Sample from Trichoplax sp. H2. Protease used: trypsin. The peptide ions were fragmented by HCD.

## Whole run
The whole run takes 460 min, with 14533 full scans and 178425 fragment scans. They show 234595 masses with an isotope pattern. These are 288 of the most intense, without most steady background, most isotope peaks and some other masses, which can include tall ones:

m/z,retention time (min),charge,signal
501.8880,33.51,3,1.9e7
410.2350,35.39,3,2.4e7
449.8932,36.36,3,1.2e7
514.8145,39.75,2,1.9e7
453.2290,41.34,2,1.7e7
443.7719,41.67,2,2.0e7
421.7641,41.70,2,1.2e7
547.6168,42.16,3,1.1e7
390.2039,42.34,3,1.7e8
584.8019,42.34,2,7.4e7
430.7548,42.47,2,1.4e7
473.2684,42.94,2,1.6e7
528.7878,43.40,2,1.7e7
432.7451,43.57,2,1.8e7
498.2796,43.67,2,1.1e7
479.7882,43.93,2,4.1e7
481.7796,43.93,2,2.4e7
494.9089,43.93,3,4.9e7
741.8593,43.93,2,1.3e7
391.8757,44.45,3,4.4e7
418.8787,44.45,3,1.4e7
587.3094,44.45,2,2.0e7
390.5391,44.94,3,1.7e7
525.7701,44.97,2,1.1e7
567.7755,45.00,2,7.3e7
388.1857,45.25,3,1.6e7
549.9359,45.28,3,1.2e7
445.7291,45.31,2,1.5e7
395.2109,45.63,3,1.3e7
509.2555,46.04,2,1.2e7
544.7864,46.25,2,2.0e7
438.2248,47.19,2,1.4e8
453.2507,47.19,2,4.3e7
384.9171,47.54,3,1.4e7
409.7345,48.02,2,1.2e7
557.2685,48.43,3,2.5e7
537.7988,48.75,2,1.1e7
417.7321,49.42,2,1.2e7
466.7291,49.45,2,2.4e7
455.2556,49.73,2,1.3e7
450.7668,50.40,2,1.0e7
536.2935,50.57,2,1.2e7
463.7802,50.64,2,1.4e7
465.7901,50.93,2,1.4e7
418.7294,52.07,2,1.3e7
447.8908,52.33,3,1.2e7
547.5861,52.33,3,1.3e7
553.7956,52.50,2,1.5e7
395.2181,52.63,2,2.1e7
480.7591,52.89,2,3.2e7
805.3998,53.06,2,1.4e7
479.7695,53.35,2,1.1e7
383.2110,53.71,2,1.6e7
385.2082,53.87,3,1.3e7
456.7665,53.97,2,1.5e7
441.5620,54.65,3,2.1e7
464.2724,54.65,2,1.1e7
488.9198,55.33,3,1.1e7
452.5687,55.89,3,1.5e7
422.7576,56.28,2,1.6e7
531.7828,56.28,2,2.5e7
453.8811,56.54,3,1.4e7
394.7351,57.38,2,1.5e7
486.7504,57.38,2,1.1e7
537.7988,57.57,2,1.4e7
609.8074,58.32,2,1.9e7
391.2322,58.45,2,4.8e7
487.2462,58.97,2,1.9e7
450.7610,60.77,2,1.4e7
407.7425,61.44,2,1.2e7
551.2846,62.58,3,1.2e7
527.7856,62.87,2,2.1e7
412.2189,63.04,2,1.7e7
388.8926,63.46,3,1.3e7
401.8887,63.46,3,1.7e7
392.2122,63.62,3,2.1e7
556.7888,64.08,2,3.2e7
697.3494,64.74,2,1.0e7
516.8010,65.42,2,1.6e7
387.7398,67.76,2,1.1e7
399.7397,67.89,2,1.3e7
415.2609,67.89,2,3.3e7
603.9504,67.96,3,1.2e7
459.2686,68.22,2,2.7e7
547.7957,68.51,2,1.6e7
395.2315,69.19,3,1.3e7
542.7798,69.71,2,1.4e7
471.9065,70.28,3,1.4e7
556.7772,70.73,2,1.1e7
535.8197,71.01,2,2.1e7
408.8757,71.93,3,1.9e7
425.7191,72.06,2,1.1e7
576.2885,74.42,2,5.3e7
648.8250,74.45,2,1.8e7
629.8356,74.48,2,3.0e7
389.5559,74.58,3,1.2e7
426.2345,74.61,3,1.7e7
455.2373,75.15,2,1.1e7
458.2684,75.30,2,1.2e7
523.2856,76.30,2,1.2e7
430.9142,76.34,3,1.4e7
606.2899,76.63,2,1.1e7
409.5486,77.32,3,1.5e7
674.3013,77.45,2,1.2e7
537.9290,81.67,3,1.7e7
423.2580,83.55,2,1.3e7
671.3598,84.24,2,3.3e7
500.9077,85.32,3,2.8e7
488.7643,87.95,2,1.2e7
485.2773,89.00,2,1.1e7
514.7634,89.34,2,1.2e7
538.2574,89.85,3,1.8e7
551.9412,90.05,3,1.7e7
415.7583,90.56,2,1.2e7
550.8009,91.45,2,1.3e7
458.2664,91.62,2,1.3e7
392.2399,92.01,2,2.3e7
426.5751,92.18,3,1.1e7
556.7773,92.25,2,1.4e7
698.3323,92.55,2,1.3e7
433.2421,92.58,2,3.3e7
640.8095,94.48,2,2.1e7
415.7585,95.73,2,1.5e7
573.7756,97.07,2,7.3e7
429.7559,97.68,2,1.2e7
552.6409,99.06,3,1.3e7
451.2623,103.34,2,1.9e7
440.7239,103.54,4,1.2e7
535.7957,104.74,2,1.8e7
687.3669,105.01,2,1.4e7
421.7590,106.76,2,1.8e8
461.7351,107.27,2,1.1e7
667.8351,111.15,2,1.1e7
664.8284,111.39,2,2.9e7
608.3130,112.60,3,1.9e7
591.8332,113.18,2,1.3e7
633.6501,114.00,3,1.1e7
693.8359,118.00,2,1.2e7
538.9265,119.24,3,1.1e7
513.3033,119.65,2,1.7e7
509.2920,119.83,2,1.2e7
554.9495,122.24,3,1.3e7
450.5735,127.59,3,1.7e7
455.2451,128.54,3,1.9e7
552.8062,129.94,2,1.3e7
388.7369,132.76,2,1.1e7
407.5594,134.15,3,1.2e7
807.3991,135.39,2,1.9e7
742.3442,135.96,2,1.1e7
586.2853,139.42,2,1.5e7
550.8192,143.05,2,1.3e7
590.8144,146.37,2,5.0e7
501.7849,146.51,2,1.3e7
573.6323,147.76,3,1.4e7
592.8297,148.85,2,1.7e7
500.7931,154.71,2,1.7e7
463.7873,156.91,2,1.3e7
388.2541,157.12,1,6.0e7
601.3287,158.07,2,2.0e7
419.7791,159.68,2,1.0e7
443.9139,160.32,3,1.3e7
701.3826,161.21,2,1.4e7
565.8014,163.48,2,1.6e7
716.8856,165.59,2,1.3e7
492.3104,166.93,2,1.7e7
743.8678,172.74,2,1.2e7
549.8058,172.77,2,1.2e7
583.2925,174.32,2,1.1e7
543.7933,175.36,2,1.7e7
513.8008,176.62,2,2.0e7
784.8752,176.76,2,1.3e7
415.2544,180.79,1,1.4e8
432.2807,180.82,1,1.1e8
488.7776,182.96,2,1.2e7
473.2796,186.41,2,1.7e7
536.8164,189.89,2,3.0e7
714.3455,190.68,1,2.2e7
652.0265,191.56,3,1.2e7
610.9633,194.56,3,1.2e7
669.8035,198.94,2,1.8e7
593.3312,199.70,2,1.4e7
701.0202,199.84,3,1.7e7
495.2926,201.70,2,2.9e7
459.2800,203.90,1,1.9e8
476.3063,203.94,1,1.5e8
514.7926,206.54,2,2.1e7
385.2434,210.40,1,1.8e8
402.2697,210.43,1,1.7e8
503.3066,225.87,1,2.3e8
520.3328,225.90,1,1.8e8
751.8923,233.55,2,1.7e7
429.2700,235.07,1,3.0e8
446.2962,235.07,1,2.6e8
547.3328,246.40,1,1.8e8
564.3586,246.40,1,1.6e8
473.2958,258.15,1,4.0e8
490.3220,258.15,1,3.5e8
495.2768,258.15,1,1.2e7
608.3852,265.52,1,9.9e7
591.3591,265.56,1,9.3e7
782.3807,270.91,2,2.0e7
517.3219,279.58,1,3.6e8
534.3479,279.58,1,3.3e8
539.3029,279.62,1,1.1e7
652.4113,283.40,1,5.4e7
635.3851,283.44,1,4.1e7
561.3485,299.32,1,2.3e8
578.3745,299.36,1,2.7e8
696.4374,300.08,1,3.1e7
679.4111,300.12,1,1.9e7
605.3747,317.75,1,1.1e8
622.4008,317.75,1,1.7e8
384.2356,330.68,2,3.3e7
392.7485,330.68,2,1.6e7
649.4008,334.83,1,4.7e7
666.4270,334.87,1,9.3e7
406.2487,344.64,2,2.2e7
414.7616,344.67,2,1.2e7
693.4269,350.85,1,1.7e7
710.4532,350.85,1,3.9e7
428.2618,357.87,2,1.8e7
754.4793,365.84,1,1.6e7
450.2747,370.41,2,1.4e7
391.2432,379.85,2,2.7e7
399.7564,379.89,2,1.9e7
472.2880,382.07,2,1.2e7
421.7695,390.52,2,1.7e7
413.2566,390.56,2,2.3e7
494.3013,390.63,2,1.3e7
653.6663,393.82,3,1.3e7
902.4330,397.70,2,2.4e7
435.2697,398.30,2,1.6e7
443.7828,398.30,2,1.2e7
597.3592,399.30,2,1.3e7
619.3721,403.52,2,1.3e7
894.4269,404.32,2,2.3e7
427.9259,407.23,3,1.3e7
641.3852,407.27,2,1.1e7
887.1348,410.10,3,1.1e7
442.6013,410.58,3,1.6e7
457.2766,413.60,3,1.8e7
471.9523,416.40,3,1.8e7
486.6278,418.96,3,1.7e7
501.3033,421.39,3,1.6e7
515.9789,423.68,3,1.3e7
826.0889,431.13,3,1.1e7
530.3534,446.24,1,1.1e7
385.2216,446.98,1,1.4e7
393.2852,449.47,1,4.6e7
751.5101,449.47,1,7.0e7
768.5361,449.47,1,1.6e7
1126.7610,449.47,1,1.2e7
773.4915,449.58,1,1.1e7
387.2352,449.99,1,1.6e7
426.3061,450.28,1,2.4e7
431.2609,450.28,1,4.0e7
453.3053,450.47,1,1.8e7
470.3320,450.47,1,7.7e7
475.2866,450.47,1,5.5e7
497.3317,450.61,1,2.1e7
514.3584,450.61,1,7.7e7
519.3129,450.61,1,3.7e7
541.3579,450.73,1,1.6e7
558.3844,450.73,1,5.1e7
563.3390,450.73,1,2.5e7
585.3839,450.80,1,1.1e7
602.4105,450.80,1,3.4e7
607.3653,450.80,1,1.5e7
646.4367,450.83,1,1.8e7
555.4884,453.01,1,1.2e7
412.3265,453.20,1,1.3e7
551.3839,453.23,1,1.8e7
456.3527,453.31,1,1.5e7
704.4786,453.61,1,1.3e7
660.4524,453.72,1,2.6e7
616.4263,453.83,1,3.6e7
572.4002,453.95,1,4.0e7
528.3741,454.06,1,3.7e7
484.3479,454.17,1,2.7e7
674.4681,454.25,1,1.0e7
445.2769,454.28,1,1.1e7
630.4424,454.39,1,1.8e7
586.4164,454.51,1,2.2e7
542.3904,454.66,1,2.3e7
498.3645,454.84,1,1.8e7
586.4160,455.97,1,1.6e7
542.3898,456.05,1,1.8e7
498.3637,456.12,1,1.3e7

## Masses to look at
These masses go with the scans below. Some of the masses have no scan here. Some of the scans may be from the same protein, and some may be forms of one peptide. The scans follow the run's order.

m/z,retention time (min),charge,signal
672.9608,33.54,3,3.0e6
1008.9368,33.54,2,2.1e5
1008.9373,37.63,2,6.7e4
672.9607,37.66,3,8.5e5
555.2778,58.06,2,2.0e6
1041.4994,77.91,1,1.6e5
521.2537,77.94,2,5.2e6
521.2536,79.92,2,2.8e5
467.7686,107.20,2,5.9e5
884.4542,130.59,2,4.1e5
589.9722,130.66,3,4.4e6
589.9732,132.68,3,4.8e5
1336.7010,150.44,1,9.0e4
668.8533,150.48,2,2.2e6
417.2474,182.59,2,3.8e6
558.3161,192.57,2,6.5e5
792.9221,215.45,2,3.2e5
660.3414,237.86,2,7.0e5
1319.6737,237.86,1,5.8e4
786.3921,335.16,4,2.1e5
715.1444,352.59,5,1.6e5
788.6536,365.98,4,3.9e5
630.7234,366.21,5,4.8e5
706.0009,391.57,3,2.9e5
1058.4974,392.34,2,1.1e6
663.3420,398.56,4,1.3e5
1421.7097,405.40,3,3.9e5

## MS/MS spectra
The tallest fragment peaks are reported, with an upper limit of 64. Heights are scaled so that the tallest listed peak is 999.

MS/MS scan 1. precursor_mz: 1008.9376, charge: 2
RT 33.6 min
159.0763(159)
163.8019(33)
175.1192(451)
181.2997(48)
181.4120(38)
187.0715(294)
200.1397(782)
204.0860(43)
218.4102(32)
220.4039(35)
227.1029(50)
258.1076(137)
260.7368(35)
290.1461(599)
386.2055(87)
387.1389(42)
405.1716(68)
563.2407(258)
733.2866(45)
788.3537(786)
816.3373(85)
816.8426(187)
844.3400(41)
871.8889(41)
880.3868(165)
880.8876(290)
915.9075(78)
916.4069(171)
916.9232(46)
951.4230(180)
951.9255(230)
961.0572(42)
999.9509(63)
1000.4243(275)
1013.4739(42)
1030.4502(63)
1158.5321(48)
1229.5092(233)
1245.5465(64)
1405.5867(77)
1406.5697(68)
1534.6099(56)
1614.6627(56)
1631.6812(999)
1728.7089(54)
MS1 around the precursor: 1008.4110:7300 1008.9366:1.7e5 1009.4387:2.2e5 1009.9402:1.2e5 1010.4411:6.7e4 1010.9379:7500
Suggested sequence: DAAKPEC[+57.0215]SQNQPQGTDDR (prob. 99%)
Source protein: Xaa-Pro aminopeptidase 1 (TRIADDRAFT_64367, B3SBN7, Trichoplax adhaerens)
Explained peaks: a2 at 159.0763, y1 at 175.1192, b2 at 187.0715, int AK at 200.1397, int PE at 227.1029, b3 at 258.1076, y2 at 290.1461, b4 at 386.2055, y3 at 405.1716, y5 at 563.2407, y7 at 788.3537, y14^2+ at 816.3373, y15-17^2+ at 871.8889, y15^2+ at 880.3868, y15^2+ M+1 at 880.8876, y16^2+ at 915.9075, y8 at 916.4069, y17^2+ at 951.4230, y17^2+ M+1 at 951.9255, p-18^2+ at 999.9509, p-17^2+ at 1000.4243, y9 at 1030.4502, y10 at 1158.5321, b11 at 1229.5092, y11 at 1245.5465, y12 at 1405.5867, y13 at 1534.6099, y14-17 at 1614.6627, y14 at 1631.6812

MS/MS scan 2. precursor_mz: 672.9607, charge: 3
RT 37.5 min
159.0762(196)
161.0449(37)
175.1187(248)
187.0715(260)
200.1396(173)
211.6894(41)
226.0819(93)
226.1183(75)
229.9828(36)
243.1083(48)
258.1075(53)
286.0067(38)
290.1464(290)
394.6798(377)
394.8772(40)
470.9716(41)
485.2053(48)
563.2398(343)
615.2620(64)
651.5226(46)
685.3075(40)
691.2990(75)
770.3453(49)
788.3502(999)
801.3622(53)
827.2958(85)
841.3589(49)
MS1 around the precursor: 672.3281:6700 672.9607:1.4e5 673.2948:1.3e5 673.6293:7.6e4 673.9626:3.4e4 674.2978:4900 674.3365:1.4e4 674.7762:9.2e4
Same neutral mass as scan 1, in a different charge state, but 4 min later. The peaks in common include scan 1's b2, b3, y1, y2, y5 and y7.
Suggested sequence: DAAKPEC[+57.0215]SQNQPQGTDDR (prob. 90%)
Source protein: Xaa-Pro aminopeptidase 1 (TRIADDRAFT_64367, B3SBN7, Trichoplax adhaerens)
Explained peaks: a2 at 159.0762, y1 at 175.1187, b2 at 187.0715, int AK at 200.1396, int QP at 226.1183, int QN at 243.1083, b3 at 258.1075, y2 at 290.1464, y7^2+ at 394.6798, b9-18^2+ at 485.2053, y5 at 563.2398, b11^2+ at 615.2620, y6 at 691.2990, y7-18 at 770.3453, y7 at 788.3502

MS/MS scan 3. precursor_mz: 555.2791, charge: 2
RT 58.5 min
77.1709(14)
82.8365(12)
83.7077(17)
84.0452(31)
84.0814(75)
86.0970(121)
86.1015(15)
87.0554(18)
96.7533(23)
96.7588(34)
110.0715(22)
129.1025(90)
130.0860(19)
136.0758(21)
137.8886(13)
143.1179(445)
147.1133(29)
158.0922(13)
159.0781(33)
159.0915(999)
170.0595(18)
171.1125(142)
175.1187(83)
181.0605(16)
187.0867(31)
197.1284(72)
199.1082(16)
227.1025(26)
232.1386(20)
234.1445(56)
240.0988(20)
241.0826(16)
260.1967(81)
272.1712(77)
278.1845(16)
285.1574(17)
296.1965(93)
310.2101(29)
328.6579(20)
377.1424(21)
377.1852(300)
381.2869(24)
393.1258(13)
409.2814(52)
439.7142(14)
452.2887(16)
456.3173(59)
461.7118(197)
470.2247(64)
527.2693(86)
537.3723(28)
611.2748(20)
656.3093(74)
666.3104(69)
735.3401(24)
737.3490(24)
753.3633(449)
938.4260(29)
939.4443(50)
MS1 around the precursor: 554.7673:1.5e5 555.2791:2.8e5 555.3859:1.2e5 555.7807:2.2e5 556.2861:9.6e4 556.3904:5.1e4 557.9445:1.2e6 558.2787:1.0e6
Suggested sequence: AVWPEGTHGR (prob. 99%)
Source protein: Xaa-Pro aminopeptidase 1 (TRIADDRAFT_64367, B3SBN7, Trichoplax adhaerens)
Explained peaks: imm(E-18) at 84.0452, imm(H) at 110.0715, a2 at 143.1179, y1-17 at 158.0922, int GT at 159.0781, imm(W) at 159.0915, b2 at 171.1125, y1 at 175.1187, int PE-28 at 199.1082, int PE at 227.1025, y2 at 232.1386, y6^2+ at 328.6579, y7^2+ at 377.1852, b8^2+ at 439.7142, y8-17^2+ at 461.7118, y8^2+ at 470.2247, y5 at 527.2693, y6 at 656.3093, y7 at 753.3633, y8 at 939.4443

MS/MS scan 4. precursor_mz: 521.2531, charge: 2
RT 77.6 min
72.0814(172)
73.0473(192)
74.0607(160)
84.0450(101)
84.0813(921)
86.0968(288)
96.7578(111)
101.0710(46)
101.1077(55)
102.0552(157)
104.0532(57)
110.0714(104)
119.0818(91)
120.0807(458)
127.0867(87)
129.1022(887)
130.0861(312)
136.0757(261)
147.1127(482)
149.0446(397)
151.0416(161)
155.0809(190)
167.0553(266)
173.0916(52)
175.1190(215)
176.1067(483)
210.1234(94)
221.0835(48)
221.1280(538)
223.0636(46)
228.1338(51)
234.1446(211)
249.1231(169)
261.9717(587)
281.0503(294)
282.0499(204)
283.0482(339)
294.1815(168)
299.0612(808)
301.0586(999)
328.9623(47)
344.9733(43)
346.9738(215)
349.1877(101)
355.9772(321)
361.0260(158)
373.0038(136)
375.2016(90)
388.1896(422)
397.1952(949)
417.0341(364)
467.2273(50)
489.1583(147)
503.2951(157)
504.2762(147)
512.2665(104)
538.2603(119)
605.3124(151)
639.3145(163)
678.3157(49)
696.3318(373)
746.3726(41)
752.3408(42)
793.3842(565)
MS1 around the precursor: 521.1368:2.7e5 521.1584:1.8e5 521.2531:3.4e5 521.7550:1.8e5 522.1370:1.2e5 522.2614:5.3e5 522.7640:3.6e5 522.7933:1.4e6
Suggested sequence: FTPGTAYER (prob. 99%)
Source protein: Xaa-Pro aminopeptidase 1 (TRIADDRAFT_64367, B3SBN7, Trichoplax adhaerens)
Explained peaks: imm(T) at 74.0607, imm(E-18) at 84.0450, imm(E) at 102.0552, imm(F) at 120.0807, imm(Y) at 136.0757, y1 at 175.1190, a2 at 221.1280, b2 at 249.1231, y7-18^2+ at 388.1896, y7^2+ at 397.1952, y3 at 467.2273, y4 at 538.2603, y5 at 639.3145, y6-18 at 678.3157, y6 at 696.3318, y7 at 793.3842

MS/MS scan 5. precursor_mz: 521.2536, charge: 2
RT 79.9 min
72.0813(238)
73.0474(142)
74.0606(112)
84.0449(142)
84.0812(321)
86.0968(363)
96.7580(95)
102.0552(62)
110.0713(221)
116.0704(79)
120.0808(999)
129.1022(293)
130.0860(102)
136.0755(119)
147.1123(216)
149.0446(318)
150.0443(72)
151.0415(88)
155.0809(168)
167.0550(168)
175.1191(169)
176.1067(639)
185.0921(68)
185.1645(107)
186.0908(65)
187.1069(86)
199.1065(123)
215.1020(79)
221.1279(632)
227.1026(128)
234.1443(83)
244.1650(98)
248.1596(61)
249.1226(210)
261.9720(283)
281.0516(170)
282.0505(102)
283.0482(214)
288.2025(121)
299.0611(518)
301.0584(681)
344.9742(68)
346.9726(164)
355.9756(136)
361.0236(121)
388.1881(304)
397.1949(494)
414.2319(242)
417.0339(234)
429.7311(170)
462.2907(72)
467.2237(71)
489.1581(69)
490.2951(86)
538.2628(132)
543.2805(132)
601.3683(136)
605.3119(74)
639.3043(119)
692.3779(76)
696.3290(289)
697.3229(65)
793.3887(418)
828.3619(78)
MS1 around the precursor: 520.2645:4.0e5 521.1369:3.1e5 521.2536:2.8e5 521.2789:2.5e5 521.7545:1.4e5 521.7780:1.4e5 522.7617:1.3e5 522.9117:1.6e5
Same precursor as scan 4, but 2 min later. Recurring here: scan 4's b2, y1, y3, y4, y5, y6, y7 and y7^2+.
Suggested sequence: FTPGTAYER (prob. 99%)
Source protein: Xaa-Pro aminopeptidase 1 (TRIADDRAFT_64367, B3SBN7, Trichoplax adhaerens)
Explained peaks: imm(T) at 74.0606, imm(E-18) at 84.0449, imm(E) at 102.0552, imm(F) at 120.0808, imm(Y) at 136.0755, y1 at 175.1191, a2 at 221.1279, b2 at 249.1226, y7-18^2+ at 388.1881, y7^2+ at 397.1949, y3 at 467.2237, y4 at 538.2628, y5 at 639.3043, y6 at 696.3290, y7 at 793.3887

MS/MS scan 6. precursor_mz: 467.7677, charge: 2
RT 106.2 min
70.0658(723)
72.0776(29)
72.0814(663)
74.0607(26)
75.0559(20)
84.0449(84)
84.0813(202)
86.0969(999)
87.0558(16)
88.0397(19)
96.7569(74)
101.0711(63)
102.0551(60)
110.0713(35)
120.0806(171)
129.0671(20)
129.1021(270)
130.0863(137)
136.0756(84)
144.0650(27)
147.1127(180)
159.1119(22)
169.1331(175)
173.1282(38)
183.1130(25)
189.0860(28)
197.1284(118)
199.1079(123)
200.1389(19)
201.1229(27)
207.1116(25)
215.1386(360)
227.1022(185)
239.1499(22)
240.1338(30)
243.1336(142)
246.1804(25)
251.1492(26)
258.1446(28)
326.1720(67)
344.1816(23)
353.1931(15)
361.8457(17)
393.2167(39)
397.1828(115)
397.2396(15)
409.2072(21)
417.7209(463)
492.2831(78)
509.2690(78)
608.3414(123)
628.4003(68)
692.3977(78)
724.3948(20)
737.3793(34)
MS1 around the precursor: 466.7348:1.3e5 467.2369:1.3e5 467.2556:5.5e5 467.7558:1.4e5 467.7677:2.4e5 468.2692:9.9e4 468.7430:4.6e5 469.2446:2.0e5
Suggested sequence: LETVVM[+15.9949]VK (prob. 99%)
Source protein: Xaa-Pro aminopeptidase 1 (TRIADDRAFT_64367, B3SBN7, Trichoplax adhaerens)
Explained peaks: imm(V) at 72.0814, imm(T) at 74.0607, imm(E-18) at 84.0449, imm(K-17) at 84.0813, imm(L/I) at 86.0969, imm(E) at 102.0551, y1-18 at 129.1021, y1-17 at 130.0863, y1 at 147.1127, int TV-28 at 173.1282, int TV-18 at 183.1130, int TV at 201.1229, a2 at 215.1386, b2 at 243.1336, y2 at 246.1804, b3-18 at 326.1720, b3 at 344.1816, y3 at 393.2167, y4 at 492.2831, y6-64 at 628.4003, y6 at 692.3977

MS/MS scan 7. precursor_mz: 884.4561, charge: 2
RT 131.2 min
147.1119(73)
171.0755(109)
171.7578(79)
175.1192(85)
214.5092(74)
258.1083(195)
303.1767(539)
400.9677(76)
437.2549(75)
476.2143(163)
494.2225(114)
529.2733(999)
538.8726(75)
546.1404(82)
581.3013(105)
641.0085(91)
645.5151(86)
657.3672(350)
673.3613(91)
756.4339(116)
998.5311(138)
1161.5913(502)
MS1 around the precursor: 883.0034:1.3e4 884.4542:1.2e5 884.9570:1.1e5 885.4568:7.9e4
Suggested sequence: TSSFAIYNQVKPEQR (prob. 99%)
Source protein: Xaa-Pro aminopeptidase 1 (TRIADDRAFT_64367, B3SBN7, Trichoplax adhaerens)
Explained peaks: b2-18 at 171.0755, y1 at 175.1192, b3-18 at 258.1083, y2 at 303.1767, b5-18 at 476.2143, b5 at 494.2225, y4 at 529.2733, y9^2+ at 581.3013, y5 at 657.3672, y11^2+ at 673.3613, y6 at 756.4339, y8 at 998.5311, y9 at 1161.5913

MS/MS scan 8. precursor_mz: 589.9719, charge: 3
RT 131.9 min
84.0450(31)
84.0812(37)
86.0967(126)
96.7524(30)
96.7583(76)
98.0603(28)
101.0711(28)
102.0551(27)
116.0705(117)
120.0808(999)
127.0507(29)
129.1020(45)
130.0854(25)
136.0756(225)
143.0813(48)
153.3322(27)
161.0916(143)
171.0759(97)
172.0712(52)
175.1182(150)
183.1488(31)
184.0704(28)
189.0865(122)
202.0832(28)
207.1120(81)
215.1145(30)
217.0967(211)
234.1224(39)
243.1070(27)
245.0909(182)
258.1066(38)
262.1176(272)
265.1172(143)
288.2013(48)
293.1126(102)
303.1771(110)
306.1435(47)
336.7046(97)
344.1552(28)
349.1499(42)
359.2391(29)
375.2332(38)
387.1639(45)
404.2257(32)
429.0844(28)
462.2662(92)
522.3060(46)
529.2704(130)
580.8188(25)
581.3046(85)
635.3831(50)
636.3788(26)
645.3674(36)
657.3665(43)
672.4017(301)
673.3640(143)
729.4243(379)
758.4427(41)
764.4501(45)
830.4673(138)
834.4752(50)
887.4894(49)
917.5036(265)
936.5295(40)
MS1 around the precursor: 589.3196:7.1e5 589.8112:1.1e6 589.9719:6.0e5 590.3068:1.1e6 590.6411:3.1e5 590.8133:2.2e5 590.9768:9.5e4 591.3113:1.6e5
Same neutral mass as scan 7, in a different charge state. The peaks in common include scan 7's y1, y2, y4, y5, y9^2+ and y11^2+.
Suggested sequence: TSSFAIYNQVKPEQR (prob. 99%)
Source protein: Xaa-Pro aminopeptidase 1 (TRIADDRAFT_64367, B3SBN7, Trichoplax adhaerens)
Explained peaks: imm(E-18) at 84.0450, imm(K-17) at 84.0812, imm(L/I) at 86.0967, imm(Q) at 101.0711, imm(E) at 102.0551, imm(F) at 120.0808, imm(Y) at 136.0756, a2 at 161.0916, b2-18 at 171.0759, y1 at 175.1182, b2 at 189.0865, b3-18 at 258.1066, y2 at 303.1771, int SFA at 306.1435, y4 at 529.2704, y9^2+ at 581.3046, y5 at 657.3665, y11^2+ at 673.3640
Probable co-eluting peptide: FNSTGPISSIR, 2+, precursor 589.81. Ions: b2 at 262.1176, y2 at 288.2013, b3 at 349.1499, y3 at 375.2332, y4 at 462.2662, y6 at 672.4017, y7 at 729.4243, y8 at 830.4673, y9 at 917.5036

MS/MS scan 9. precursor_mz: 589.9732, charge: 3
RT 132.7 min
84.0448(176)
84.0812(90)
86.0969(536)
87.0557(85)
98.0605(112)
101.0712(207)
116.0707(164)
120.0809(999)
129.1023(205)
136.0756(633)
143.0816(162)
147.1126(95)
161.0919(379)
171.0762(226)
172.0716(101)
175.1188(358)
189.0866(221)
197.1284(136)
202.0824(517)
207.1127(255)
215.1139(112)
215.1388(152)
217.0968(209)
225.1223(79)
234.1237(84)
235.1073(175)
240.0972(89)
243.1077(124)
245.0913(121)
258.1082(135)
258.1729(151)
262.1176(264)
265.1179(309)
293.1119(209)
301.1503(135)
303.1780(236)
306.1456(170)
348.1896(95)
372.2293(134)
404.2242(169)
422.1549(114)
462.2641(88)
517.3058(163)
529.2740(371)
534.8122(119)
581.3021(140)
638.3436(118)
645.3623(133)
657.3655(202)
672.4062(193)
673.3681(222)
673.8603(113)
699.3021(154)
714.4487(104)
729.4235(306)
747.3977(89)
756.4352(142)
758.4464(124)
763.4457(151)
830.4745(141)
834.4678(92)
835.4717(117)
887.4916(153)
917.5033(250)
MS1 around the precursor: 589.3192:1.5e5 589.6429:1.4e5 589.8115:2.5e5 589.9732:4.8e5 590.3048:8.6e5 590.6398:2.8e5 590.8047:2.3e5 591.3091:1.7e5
Same neutral mass as scan 7, at another charge, but 2 min later. The peaks in common include scan 7's y1, y2, y4, y5, y6, y9^2+ and y11^2+.
Suggested sequence: TSSFAIYNQVKPEQR (prob. 99%)
Source protein: Xaa-Pro aminopeptidase 1 (TRIADDRAFT_64367, B3SBN7, Trichoplax adhaerens)
Explained peaks: imm(E-18) at 84.0448, imm(K-17) at 84.0812, imm(L/I) at 86.0969, imm(N) at 87.0557, imm(Q) at 101.0712, imm(F) at 120.0809, imm(Y) at 136.0756, a2 at 161.0919, b2-18 at 171.0762, y1 at 175.1188, b2 at 189.0866, b3-18 at 258.1082, y2 at 303.1780, int SFA at 306.1456, int AIY at 348.1896, y4 at 529.2740, y9^2+ at 581.3021, y5 at 657.3655, y11^2+ at 673.3681, y6 at 756.4352
Probable co-eluting peptide: YEELQITAGR, 2+, precursor 590.30. Ions: b2 at 293.1119, y4 at 404.2242, b3 at 422.1549, y5 at 517.3058, y6 at 645.3623, y7 at 758.4464, y8 at 887.4916

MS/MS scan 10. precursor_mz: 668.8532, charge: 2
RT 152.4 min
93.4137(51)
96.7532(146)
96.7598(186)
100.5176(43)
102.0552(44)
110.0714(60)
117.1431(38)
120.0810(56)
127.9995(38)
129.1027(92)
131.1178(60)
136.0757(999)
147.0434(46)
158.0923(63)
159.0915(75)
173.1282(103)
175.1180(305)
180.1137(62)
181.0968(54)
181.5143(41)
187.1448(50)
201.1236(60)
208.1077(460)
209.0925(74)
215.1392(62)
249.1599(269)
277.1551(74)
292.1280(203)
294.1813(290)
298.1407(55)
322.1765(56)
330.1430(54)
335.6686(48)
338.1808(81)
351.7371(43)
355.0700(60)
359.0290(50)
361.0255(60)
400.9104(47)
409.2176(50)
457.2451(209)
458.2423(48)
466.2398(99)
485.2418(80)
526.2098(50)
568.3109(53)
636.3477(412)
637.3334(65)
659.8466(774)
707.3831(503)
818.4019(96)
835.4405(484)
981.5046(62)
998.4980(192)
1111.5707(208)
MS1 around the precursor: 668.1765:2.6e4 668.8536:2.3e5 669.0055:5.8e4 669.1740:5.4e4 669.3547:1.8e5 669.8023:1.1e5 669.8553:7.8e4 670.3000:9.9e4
Suggested sequence: QPLYQAGLQYR (prob. 99%)
Source protein: Xaa-Pro aminopeptidase 1 (TRIADDRAFT_64367, B3SBN7, Trichoplax adhaerens)
Explained peaks: imm(Y) at 136.0757, y1-17 at 158.0923, y1 at 175.1180, b2-18 at 208.1077, b2-17 at 209.0925, int LY-28 at 249.1599, int LY at 277.1551, int YQ at 292.1280, b3-17 at 322.1765, y2 at 338.1808, y3 at 466.2398, b4-17 at 485.2418, y5 at 636.3477, p-18^2+ at 659.8466, y6 at 707.3831, y7-17 at 818.4019, y7 at 835.4405, b9-18 at 981.5046, y8 at 998.4980, y9 at 1111.5707

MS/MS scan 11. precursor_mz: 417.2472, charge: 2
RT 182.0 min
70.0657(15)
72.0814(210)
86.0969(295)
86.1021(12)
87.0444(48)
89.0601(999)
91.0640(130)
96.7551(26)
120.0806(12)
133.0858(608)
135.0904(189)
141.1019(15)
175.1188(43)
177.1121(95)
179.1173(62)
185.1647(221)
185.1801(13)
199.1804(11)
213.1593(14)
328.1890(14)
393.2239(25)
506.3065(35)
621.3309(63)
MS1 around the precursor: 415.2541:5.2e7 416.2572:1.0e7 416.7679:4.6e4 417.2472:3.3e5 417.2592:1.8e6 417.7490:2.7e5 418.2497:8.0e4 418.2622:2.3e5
Suggested sequence: VIDIFAR (prob. 99%)
Source protein: Xaa-Pro aminopeptidase 1 (TRIADDRAFT_64367, B3SBN7, Trichoplax adhaerens)
Explained peaks: imm(V) at 72.0814, imm(L/I) at 86.0969, imm(F) at 120.0806, y1 at 175.1188, a2 at 185.1647, b2 at 213.1593, b3 at 328.1890, y3 at 393.2239, y4 at 506.3065, y5 at 621.3309

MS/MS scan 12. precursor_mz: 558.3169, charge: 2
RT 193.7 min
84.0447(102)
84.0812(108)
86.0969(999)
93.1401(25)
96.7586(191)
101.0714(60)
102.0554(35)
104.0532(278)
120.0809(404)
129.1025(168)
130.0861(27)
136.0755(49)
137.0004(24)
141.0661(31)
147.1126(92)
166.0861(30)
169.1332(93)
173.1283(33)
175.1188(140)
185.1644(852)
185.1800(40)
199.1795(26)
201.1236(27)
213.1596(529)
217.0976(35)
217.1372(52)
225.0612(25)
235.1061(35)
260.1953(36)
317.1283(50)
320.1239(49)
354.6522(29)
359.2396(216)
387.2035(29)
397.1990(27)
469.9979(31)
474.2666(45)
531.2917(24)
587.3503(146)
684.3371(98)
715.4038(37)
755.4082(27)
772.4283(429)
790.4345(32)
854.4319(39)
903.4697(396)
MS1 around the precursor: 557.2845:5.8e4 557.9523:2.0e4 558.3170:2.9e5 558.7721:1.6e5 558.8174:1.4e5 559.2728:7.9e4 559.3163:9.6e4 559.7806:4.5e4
Suggested sequence: VLMGQIDLAR (prob. 99%)
Source protein: Xaa-Pro aminopeptidase 1 (TRIADDRAFT_64367, B3SBN7, Trichoplax adhaerens)
Explained peaks: imm(Q-17) at 84.0447, imm(L/I) at 86.0969, imm(Q) at 101.0714, imm(M) at 104.0532, y1 at 175.1188, a2 at 185.1644, b2 at 213.1596, int MGQ at 317.1283, y3 at 359.2396, y4 at 474.2666, y5 at 587.3503, y6 at 715.4038, y7-17 at 755.4082, y7 at 772.4283, y8 at 903.4697

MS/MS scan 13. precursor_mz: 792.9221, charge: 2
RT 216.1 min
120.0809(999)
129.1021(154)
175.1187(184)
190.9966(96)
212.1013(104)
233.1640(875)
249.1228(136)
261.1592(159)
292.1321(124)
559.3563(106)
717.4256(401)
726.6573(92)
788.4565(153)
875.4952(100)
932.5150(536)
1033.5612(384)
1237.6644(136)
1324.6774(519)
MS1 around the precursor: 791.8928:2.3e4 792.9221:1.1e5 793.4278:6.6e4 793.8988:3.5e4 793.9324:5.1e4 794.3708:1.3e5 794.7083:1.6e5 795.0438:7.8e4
Suggested sequence: FISGFTGSAGTAIVTR (prob. 99%)
Source protein: Xaa-Pro aminopeptidase 1 (TRIADDRAFT_64367, B3SBN7, Trichoplax adhaerens)
Explained peaks: imm(F) at 120.0809, y1 at 175.1187, a2 at 233.1640, int FT at 249.1228, b2 at 261.1592, y5 at 559.3563, y7 at 717.4256, y8 at 788.4565, y9 at 875.4952, y10 at 932.5150, y11 at 1033.5612, y13 at 1237.6644, y14 at 1324.6774

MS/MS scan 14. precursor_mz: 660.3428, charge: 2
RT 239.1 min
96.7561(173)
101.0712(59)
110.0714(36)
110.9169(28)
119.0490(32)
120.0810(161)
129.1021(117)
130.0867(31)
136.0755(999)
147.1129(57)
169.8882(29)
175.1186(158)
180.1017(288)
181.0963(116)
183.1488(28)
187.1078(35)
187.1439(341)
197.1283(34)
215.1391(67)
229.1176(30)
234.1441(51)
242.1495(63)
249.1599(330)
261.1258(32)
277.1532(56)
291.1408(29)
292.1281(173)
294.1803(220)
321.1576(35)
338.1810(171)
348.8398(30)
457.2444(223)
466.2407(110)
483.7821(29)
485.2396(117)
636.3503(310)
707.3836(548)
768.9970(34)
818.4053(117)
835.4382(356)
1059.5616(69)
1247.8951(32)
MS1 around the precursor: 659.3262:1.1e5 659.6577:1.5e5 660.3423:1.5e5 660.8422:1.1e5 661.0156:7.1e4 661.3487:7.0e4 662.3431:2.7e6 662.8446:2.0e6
Relative to scan 10, the neutral mass is about 17.02 Da lighter. Shared peaks include scan 10's y1, y2, y3, y5, y6 and y7.
Suggested sequence: [-17.0265]-QPLYQAGLQYR (prob. 99%)
Source protein: Xaa-Pro aminopeptidase 1 (TRIADDRAFT_64367, B3SBN7, Trichoplax adhaerens)
Explained peaks: imm(Q) at 101.0712, imm(Y) at 136.0755, y1 at 175.1186, a2 at 181.0963, int LQ at 242.1495, int LY-28 at 249.1599, int LY at 277.1532, int YQ at 292.1281, a3 at 294.1803, y2-17 at 321.1576, y2 at 338.1810, a4 at 457.2444, y3 at 466.2407, b4 at 485.2396, y5 at 636.3503, y6 at 707.3836, y7 at 835.4382

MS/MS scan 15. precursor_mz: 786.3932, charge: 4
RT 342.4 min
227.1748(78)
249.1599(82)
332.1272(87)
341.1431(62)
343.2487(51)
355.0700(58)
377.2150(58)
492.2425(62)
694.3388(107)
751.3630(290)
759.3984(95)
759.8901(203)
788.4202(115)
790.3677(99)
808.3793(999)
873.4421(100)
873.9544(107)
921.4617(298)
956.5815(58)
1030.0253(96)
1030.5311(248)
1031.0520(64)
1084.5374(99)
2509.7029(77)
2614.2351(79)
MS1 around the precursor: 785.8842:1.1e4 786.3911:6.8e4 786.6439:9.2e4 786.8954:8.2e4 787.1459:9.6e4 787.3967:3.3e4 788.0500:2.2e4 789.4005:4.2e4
Suggested sequence: KSDTKLDPDQIYLLDAGGQYLGGTTDTTR (prob. 90%)
Source protein: Xaa-Pro aminopeptidase 1 (TRIADDRAFT_64367, B3SBN7, Trichoplax adhaerens)
Explained peaks: int LL at 227.1748, y3 at 377.2150, y4 at 492.2425, y6 at 694.3388, y7 at 751.3630, b13^2+ at 759.3984, b7 at 788.4202, y8-18 at 790.3677, y8 at 808.3793, b15^2+ at 873.4421, y9 at 921.4617, b19^2+ at 1030.0253, y10 at 1084.5374

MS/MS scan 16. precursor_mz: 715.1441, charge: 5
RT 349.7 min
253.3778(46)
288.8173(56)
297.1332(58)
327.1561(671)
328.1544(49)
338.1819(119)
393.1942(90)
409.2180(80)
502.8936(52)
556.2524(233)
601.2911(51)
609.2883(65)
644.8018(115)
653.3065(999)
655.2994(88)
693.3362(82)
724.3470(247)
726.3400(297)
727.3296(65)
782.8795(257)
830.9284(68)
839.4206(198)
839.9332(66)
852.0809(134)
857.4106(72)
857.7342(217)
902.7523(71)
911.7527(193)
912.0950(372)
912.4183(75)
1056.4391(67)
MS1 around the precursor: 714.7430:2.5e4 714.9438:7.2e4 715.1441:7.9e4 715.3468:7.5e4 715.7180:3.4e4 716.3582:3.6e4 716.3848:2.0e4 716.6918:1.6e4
Suggested sequence: SHLAQDSNNIHAYIIPAGDAHQSEYIAPYSMR at M+2 (prob. 90%)
Source protein: Xaa-Pro aminopeptidase 1 (TRIADDRAFT_64367, B3SBN7, Trichoplax adhaerens)
Explained peaks: y5^2+ at 327.1561, b3 at 338.1819, y3 at 393.1942, b4 at 409.2180, y4 at 556.2524, b11^2+ at 609.2883, b12^2+ at 644.8018, y5 at 653.3065, y6 at 724.3470, b13^2+ at 726.3400, b14^2+ at 782.8795, b15^2+ at 839.4206, b24^3+ at 857.4106, b25^3+ at 911.7527, b25^3+ M+1 at 912.0950

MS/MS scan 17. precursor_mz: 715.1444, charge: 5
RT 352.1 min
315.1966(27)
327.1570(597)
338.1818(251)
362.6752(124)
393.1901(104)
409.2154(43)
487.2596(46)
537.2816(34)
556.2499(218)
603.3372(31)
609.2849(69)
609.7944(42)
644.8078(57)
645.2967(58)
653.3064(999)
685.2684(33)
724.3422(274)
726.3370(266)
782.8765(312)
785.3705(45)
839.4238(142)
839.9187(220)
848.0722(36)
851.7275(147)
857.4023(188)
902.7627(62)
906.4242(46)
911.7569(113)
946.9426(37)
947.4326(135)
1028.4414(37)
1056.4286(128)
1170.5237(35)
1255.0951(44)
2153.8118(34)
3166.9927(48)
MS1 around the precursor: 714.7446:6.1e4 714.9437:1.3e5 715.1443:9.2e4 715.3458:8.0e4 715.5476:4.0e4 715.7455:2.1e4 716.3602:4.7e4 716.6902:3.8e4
Suggested sequence: SHLAQDSNNIHAYIIPAGDAHQSEYIAPYSMR at M+2 (prob. 85%)
Source protein: Xaa-Pro aminopeptidase 1 (TRIADDRAFT_64367, B3SBN7, Trichoplax adhaerens)
Explained peaks: y5^2+ at 327.1570, b3 at 338.1818, y6^2+ at 362.6752, y3 at 393.1901, b4 at 409.2154, b5 at 537.2816, y4 at 556.2499, b11^2+ at 609.2849, b12^2+ at 644.8078, y5 at 653.3064, y6 at 724.3422, b13^2+ at 726.3370, b14^2+ at 782.8765, b15^2+ at 839.4238, b15^2+ M+1 at 839.9187, b24^3+ at 857.4023, b25^3+ at 911.7569

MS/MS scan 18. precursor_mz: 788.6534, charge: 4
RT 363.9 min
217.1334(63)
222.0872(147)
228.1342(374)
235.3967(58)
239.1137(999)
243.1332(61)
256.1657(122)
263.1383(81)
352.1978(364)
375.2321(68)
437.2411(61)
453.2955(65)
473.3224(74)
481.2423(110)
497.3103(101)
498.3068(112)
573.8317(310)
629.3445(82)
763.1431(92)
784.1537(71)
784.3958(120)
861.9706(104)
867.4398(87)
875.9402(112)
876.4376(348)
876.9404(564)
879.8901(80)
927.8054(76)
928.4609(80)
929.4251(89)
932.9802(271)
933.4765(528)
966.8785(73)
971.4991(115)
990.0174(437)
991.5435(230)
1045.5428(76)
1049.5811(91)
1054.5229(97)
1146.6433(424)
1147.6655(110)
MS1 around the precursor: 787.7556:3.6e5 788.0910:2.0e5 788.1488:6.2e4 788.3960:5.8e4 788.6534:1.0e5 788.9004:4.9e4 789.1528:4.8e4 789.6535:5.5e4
Suggested sequence: THLELDNC[+57.0215]ANPHC[+57.0215]ITVKPYNQILTGIK at M+2 (prob. 60%)
Source protein: Xaa-Pro aminopeptidase 1 (TRIADDRAFT_64367, B3SBN7, Trichoplax adhaerens), if the peptide is right
Explained peaks: b2 at 239.1137, int LE at 243.1332, b3 at 352.1978, b4 at 481.2423, y10^2+ at 573.8317, b15-18^2+ at 879.8901, b16-18^2+ at 929.4251, y24^3+ at 933.4765, y17^2+ at 991.5435, y9 at 1049.5811, y10 at 1146.6433

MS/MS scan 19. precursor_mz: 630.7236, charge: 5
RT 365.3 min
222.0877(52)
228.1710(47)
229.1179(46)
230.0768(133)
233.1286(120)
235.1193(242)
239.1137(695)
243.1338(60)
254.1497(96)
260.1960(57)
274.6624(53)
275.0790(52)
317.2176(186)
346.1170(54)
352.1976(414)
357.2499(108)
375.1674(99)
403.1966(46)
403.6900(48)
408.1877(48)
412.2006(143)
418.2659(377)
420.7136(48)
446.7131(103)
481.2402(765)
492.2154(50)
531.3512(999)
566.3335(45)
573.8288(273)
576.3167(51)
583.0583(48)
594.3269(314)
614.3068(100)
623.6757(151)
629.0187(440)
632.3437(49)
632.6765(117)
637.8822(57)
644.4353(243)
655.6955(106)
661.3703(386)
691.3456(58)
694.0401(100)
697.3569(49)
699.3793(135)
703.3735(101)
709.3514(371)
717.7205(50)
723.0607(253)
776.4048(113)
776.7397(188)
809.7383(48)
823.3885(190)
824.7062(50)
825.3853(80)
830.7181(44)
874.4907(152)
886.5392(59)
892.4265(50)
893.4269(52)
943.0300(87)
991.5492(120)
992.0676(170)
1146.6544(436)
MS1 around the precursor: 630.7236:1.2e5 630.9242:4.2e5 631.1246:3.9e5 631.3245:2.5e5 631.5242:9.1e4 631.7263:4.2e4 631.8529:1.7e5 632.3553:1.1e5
Suggested sequence: THLELDNC[+57.0215]ANPHC[+57.0215]ITVKPYNQILTGIK (prob. 99%)
Source protein: Xaa-Pro aminopeptidase 1 (TRIADDRAFT_64367, B3SBN7, Trichoplax adhaerens)
Explained peaks: int VK at 228.1710, int LD at 229.1179, int DN at 230.0768, int PH at 235.1193, b2 at 239.1137, int LE at 243.1338, y2 at 260.1960, int NC[+57.0215] at 275.0790, y3 at 317.2176, int NC[+57.0215]A at 346.1170, b3 at 352.1976, int C[+57.0215]IT at 375.1674, b7-18^2+ at 403.1966, b7-17^2+ at 403.6900, b7^2+ at 412.2006, y4 at 418.2659, b4 at 481.2402, b8^2+ at 492.2154, y5 at 531.3512, a5 at 566.3335, y10^2+ at 573.8288, b5-18 at 576.3167, b5 at 594.3269, y16^3+ at 629.0187, y11^2+ at 637.8822, y6 at 644.4353, y17^3+ at 661.3703, b6-18 at 691.3456, y18^3+ at 699.3793, b6 at 709.3514, y19^3+ at 723.0607, y20^3+ at 776.4048, y20^3+ M+1 at 776.7397, b7 at 823.3885, y15^2+ at 874.4907, y8 at 886.5392, y16^2+ at 943.0300, y17^2+ at 991.5492, y10 at 1146.6544

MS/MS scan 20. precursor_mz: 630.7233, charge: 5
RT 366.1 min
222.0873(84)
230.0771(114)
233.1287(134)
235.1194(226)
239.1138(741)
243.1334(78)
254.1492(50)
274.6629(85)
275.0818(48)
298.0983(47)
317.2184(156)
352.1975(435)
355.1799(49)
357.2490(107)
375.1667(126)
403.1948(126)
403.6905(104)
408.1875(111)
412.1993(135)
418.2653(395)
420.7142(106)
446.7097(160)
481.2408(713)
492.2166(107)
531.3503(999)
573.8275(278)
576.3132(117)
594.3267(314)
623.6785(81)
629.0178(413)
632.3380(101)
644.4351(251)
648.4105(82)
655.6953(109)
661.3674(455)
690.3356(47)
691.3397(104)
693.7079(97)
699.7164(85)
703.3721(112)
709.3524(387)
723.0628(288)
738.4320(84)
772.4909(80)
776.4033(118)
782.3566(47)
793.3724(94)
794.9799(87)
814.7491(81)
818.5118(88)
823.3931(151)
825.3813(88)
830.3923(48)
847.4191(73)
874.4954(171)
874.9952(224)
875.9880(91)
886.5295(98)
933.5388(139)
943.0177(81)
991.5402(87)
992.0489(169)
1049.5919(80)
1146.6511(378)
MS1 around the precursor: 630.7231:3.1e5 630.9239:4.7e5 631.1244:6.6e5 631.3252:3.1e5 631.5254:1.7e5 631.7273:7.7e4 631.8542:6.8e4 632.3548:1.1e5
The same precursor as scan 19. The peaks in common include that scan's y10^2+, y15^2+, y16^2+, y16^3+, y17^2+, y17^3+, y19^3+ and y20^3+.
Suggested sequence: THLELDNC[+57.0215]ANPHC[+57.0215]ITVKPYNQILTGIK (prob. 99%)
Source protein: Xaa-Pro aminopeptidase 1 (TRIADDRAFT_64367, B3SBN7, Trichoplax adhaerens)
Explained peaks: int DN at 230.0771, int PH at 235.1194, b2 at 239.1138, int LE at 243.1334, int NC[+57.0215] at 275.0818, int HC[+57.0215] at 298.0983, y3 at 317.2184, b3 at 352.1975, b6^2+ at 355.1799, int C[+57.0215]IT at 375.1667, b7-18^2+ at 403.1948, b7-17^2+ at 403.6905, b7^2+ at 412.1993, y4 at 418.2653, b4 at 481.2408, b8^2+ at 492.2166, y5 at 531.3503, y10^2+ at 573.8275, b5-18 at 576.3132, b5 at 594.3267, y16^3+ at 629.0178, y6 at 644.4351, y17^3+ at 661.3674, b6-18 at 691.3397, b6 at 709.3524, y19^3+ at 723.0628, y7 at 772.4909, y20^3+ at 776.4033, b20^3+ at 793.3724, b7 at 823.3931, y15^2+ at 874.4954, y15^2+ M+1 at 874.9952, y8 at 886.5295, y16^2+ at 943.0177, y17^2+ at 991.5402, y17^2+ M+1 at 992.0489, y9 at 1049.5919, y10 at 1146.6511

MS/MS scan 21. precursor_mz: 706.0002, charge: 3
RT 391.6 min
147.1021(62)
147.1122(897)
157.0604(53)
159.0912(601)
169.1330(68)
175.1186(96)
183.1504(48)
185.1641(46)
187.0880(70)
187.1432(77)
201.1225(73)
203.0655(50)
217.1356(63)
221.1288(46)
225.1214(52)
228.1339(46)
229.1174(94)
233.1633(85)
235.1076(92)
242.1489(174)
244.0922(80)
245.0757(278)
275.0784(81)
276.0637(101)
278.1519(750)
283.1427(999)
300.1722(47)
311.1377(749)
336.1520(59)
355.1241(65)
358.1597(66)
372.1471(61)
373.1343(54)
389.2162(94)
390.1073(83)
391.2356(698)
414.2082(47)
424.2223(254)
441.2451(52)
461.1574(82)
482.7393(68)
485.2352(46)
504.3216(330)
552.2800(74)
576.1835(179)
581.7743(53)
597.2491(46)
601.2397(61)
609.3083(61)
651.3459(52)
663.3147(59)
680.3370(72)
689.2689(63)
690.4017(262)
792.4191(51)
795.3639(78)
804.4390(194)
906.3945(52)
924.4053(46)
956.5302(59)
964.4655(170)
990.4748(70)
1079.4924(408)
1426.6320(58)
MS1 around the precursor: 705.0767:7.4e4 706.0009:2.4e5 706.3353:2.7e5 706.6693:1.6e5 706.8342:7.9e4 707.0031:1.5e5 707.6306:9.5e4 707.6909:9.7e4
Suggested sequence: YFLQGADELDC[+57.0215]NWILMK (prob. 99%)
Source protein: Xaa-Pro aminopeptidase 1 (TRIADDRAFT_64367, B3SBN7, Trichoplax adhaerens)
Explained peaks: y1 at 147.1122, imm(W) at 159.0912, int LD-28 at 201.1225, int LD at 229.1174, int LQ at 242.1489, int GAD at 244.0922, int DE at 245.0757, int C[+57.0215]N at 275.0784, int DC[+57.0215] at 276.0637, y2 at 278.1519, a2 at 283.1427, int WI at 300.1722, b2 at 311.1377, int DEL at 358.1597, int QGAD at 372.1471, int GADE at 373.1343, int FLQ at 389.2162, int DC[+57.0215]N at 390.1073, y3 at 391.2356, b3 at 424.2223, int C[+57.0215]NW at 461.1574, y7^2+ at 482.7393, y4 at 504.3216, b4 at 552.2800, int DC[+57.0215]NW at 576.1835, b6-17 at 663.3147, b6 at 680.3370, y5 at 690.4017, b7 at 795.3639, y6 at 804.4390, b8-18 at 906.3945, b8 at 924.4053, y7 at 964.4655, y8 at 1079.4924

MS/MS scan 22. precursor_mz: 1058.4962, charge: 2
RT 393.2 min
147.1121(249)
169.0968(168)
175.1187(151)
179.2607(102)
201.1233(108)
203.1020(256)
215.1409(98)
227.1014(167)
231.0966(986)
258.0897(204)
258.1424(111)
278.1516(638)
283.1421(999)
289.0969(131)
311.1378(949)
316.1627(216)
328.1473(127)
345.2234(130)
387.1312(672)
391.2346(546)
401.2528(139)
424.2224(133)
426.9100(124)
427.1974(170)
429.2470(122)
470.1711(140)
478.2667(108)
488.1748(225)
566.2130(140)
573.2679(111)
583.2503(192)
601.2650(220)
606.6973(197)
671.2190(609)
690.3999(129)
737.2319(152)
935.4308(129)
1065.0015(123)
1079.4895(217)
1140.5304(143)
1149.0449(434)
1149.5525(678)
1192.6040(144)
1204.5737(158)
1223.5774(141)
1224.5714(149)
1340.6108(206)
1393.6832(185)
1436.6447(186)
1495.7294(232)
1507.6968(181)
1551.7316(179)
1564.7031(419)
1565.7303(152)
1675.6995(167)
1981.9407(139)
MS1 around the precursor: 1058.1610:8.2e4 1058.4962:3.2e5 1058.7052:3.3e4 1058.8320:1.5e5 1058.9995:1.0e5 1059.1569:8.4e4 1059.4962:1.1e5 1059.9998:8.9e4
Same neutral mass as scan 21, at another charge, but 2 min later. Recurring here: scan 21's b2, b3, y1, y2, y3, y5 and y8.
Suggested sequence: YFLQGADELDC[+57.0215]NWILMK (prob. 99%)
Source protein: Xaa-Pro aminopeptidase 1 (TRIADDRAFT_64367, B3SBN7, Trichoplax adhaerens)
Explained peaks: y1 at 147.1121, y2 at 278.1516, a2 at 283.1421, b2 at 311.1378, y3 at 391.2346, b3 at 424.2224, y5 at 690.3999, y8 at 1079.4895, y11 at 1436.6447, y12 at 1507.6968, y13 at 1564.7031

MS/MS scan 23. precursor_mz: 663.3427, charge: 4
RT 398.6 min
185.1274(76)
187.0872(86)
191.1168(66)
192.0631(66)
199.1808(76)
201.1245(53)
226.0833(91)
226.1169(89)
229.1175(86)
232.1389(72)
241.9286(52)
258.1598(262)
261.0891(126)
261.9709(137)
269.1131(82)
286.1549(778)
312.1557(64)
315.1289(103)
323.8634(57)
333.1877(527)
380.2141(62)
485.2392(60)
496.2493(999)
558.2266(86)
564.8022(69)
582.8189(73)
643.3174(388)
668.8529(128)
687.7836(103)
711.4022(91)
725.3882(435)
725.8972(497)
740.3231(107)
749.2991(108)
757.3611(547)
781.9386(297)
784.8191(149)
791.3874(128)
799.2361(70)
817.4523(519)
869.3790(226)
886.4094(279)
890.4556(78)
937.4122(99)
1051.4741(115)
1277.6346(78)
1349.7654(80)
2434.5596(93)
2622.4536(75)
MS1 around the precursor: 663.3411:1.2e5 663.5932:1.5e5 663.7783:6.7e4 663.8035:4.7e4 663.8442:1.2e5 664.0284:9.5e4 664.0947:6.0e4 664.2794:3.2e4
Suggested sequence: VWLDKPSRPDAALIAMENFYTGR (prob. 99%)
Source protein: Xaa-Pro aminopeptidase 1 (TRIADDRAFT_64367, B3SBN7, Trichoplax adhaerens)
Explained peaks: int AL at 185.1274, int LD-28 at 201.1245, int LD at 229.1175, y2 at 232.1389, a2 at 258.1598, int ME at 261.0891, b2 at 286.1549, y3 at 333.1877, y4 at 496.2493, y5 at 643.3174, b12^2+ at 668.8529, b13^2+ at 725.3882, y6 at 757.3611, b14^2+ at 781.9386, b15^2+ at 817.4523, y7-17 at 869.3790, y7 at 886.4094

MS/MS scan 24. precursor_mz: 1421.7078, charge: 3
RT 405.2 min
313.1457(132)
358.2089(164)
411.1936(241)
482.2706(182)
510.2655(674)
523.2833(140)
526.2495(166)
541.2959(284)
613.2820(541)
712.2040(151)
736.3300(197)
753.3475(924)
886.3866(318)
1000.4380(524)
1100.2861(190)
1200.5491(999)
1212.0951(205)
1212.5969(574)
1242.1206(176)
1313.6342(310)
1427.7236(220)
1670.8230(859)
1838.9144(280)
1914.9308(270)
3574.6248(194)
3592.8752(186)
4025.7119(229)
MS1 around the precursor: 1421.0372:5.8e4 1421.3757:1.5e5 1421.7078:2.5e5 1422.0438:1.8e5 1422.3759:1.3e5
Suggested sequence: AGLPTTPSQTTWLNQELPAGANVGADPFLLSINSWSSYEK at M+2 (prob. 50%); AGLPTTPSQTTWLNQELPAGAN[+0.9840]VGADPFLLSINSWSSYEK at M+1 (prob. 5%)
The extra dalton could be deamidation or an isotope peak.
Source protein: Xaa-Pro aminopeptidase 1 (TRIADDRAFT_64367, B3SBN7, Trichoplax adhaerens), if the peptide is right
Explained peaks, assuming the first: int PFL at 358.2089, int PAGANV at 510.2655, b6-18 at 523.2833, y4 at 526.2495, b6 at 541.2959, y5 at 613.2820, y7 at 886.3866, y8 at 1000.4380, y10 at 1200.5491, y23^2+ at 1212.0951, y23^2+ M+1 at 1212.5969, y11 at 1313.6342, y14 at 1670.8230, b17 at 1838.9144

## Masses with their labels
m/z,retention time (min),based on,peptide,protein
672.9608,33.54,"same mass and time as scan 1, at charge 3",DAAKPEC[+57.0215]SQNQPQGTDDR,Xaa-Pro aminopeptidase 1 (B3SBN7)
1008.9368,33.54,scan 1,DAAKPEC[+57.0215]SQNQPQGTDDR,Xaa-Pro aminopeptidase 1 (B3SBN7)
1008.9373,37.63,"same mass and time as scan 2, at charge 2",DAAKPEC[+57.0215]SQNQPQGTDDR,Xaa-Pro aminopeptidase 1 (B3SBN7)
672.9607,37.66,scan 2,DAAKPEC[+57.0215]SQNQPQGTDDR,Xaa-Pro aminopeptidase 1 (B3SBN7)
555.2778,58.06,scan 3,AVWPEGTHGR,Xaa-Pro aminopeptidase 1 (B3SBN7)
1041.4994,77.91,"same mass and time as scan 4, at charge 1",FTPGTAYER,Xaa-Pro aminopeptidase 1 (B3SBN7)
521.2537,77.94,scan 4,FTPGTAYER,Xaa-Pro aminopeptidase 1 (B3SBN7)
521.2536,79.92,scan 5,FTPGTAYER,Xaa-Pro aminopeptidase 1 (B3SBN7)
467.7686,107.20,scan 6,LETVVM[+15.9949]VK,Xaa-Pro aminopeptidase 1 (B3SBN7)
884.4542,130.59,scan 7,TSSFAIYNQVKPEQR,Xaa-Pro aminopeptidase 1 (B3SBN7)
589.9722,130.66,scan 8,TSSFAIYNQVKPEQR,Xaa-Pro aminopeptidase 1 (B3SBN7)
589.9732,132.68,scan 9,TSSFAIYNQVKPEQR,Xaa-Pro aminopeptidase 1 (B3SBN7)
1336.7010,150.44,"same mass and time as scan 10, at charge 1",QPLYQAGLQYR,Xaa-Pro aminopeptidase 1 (B3SBN7)
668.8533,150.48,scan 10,QPLYQAGLQYR,Xaa-Pro aminopeptidase 1 (B3SBN7)
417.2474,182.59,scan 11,VIDIFAR,Xaa-Pro aminopeptidase 1 (B3SBN7)
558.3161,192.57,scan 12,VLMGQIDLAR,Xaa-Pro aminopeptidase 1 (B3SBN7)
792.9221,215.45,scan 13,FISGFTGSAGTAIVTR,Xaa-Pro aminopeptidase 1 (B3SBN7)
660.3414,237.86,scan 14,[-17.0265]-QPLYQAGLQYR,Xaa-Pro aminopeptidase 1 (B3SBN7)
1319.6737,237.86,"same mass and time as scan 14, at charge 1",[-17.0265]-QPLYQAGLQYR,Xaa-Pro aminopeptidase 1 (B3SBN7)
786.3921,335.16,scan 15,KSDTKLDPDQIYLLDAGGQYLGGTTDTTR,Xaa-Pro aminopeptidase 1 (B3SBN7)
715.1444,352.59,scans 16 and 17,SHLAQDSNNIHAYIIPAGDAHQSEYIAPYSMR at M+2,Xaa-Pro aminopeptidase 1 (B3SBN7)
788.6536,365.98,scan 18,THLELDNC[+57.0215]ANPHC[+57.0215]ITVKPYNQILTGIK at M+2 (uncertain),"Xaa-Pro aminopeptidase 1 (B3SBN7), if the peptide is right"
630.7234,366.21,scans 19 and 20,THLELDNC[+57.0215]ANPHC[+57.0215]ITVKPYNQILTGIK,Xaa-Pro aminopeptidase 1 (B3SBN7)
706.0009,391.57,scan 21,YFLQGADELDC[+57.0215]NWILMK,Xaa-Pro aminopeptidase 1 (B3SBN7)
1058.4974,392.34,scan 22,YFLQGADELDC[+57.0215]NWILMK,Xaa-Pro aminopeptidase 1 (B3SBN7)
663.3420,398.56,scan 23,VWLDKPSRPDAALIAMENFYTGR,Xaa-Pro aminopeptidase 1 (B3SBN7)
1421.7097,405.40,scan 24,AGLPTTPSQTTWLNQELPAGANVGADPFLLSINSWSSYEK at M+2 (uncertain),"Xaa-Pro aminopeptidase 1 (B3SBN7), if the peptide is right"

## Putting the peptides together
- Scans 1, 2, 3, 4, 5, 6, 7, 8, 9, 10, 11, 12, 13, 14, 15, 16, 17, 19, 20, 21, 22 and 23: 14 peptides of Xaa-Pro aminopeptidase 1 (TRIADDRAFT_64367, B3SBN7, Trichoplax adhaerens). These scans cover residues 23-40, 46-77, 80-95, 106-122, 182-204, 277-303, 320-334, 430-458, 462-470, 476-513 and 567-574 of its 690 residues. Scans 18 and 24 may belong here too.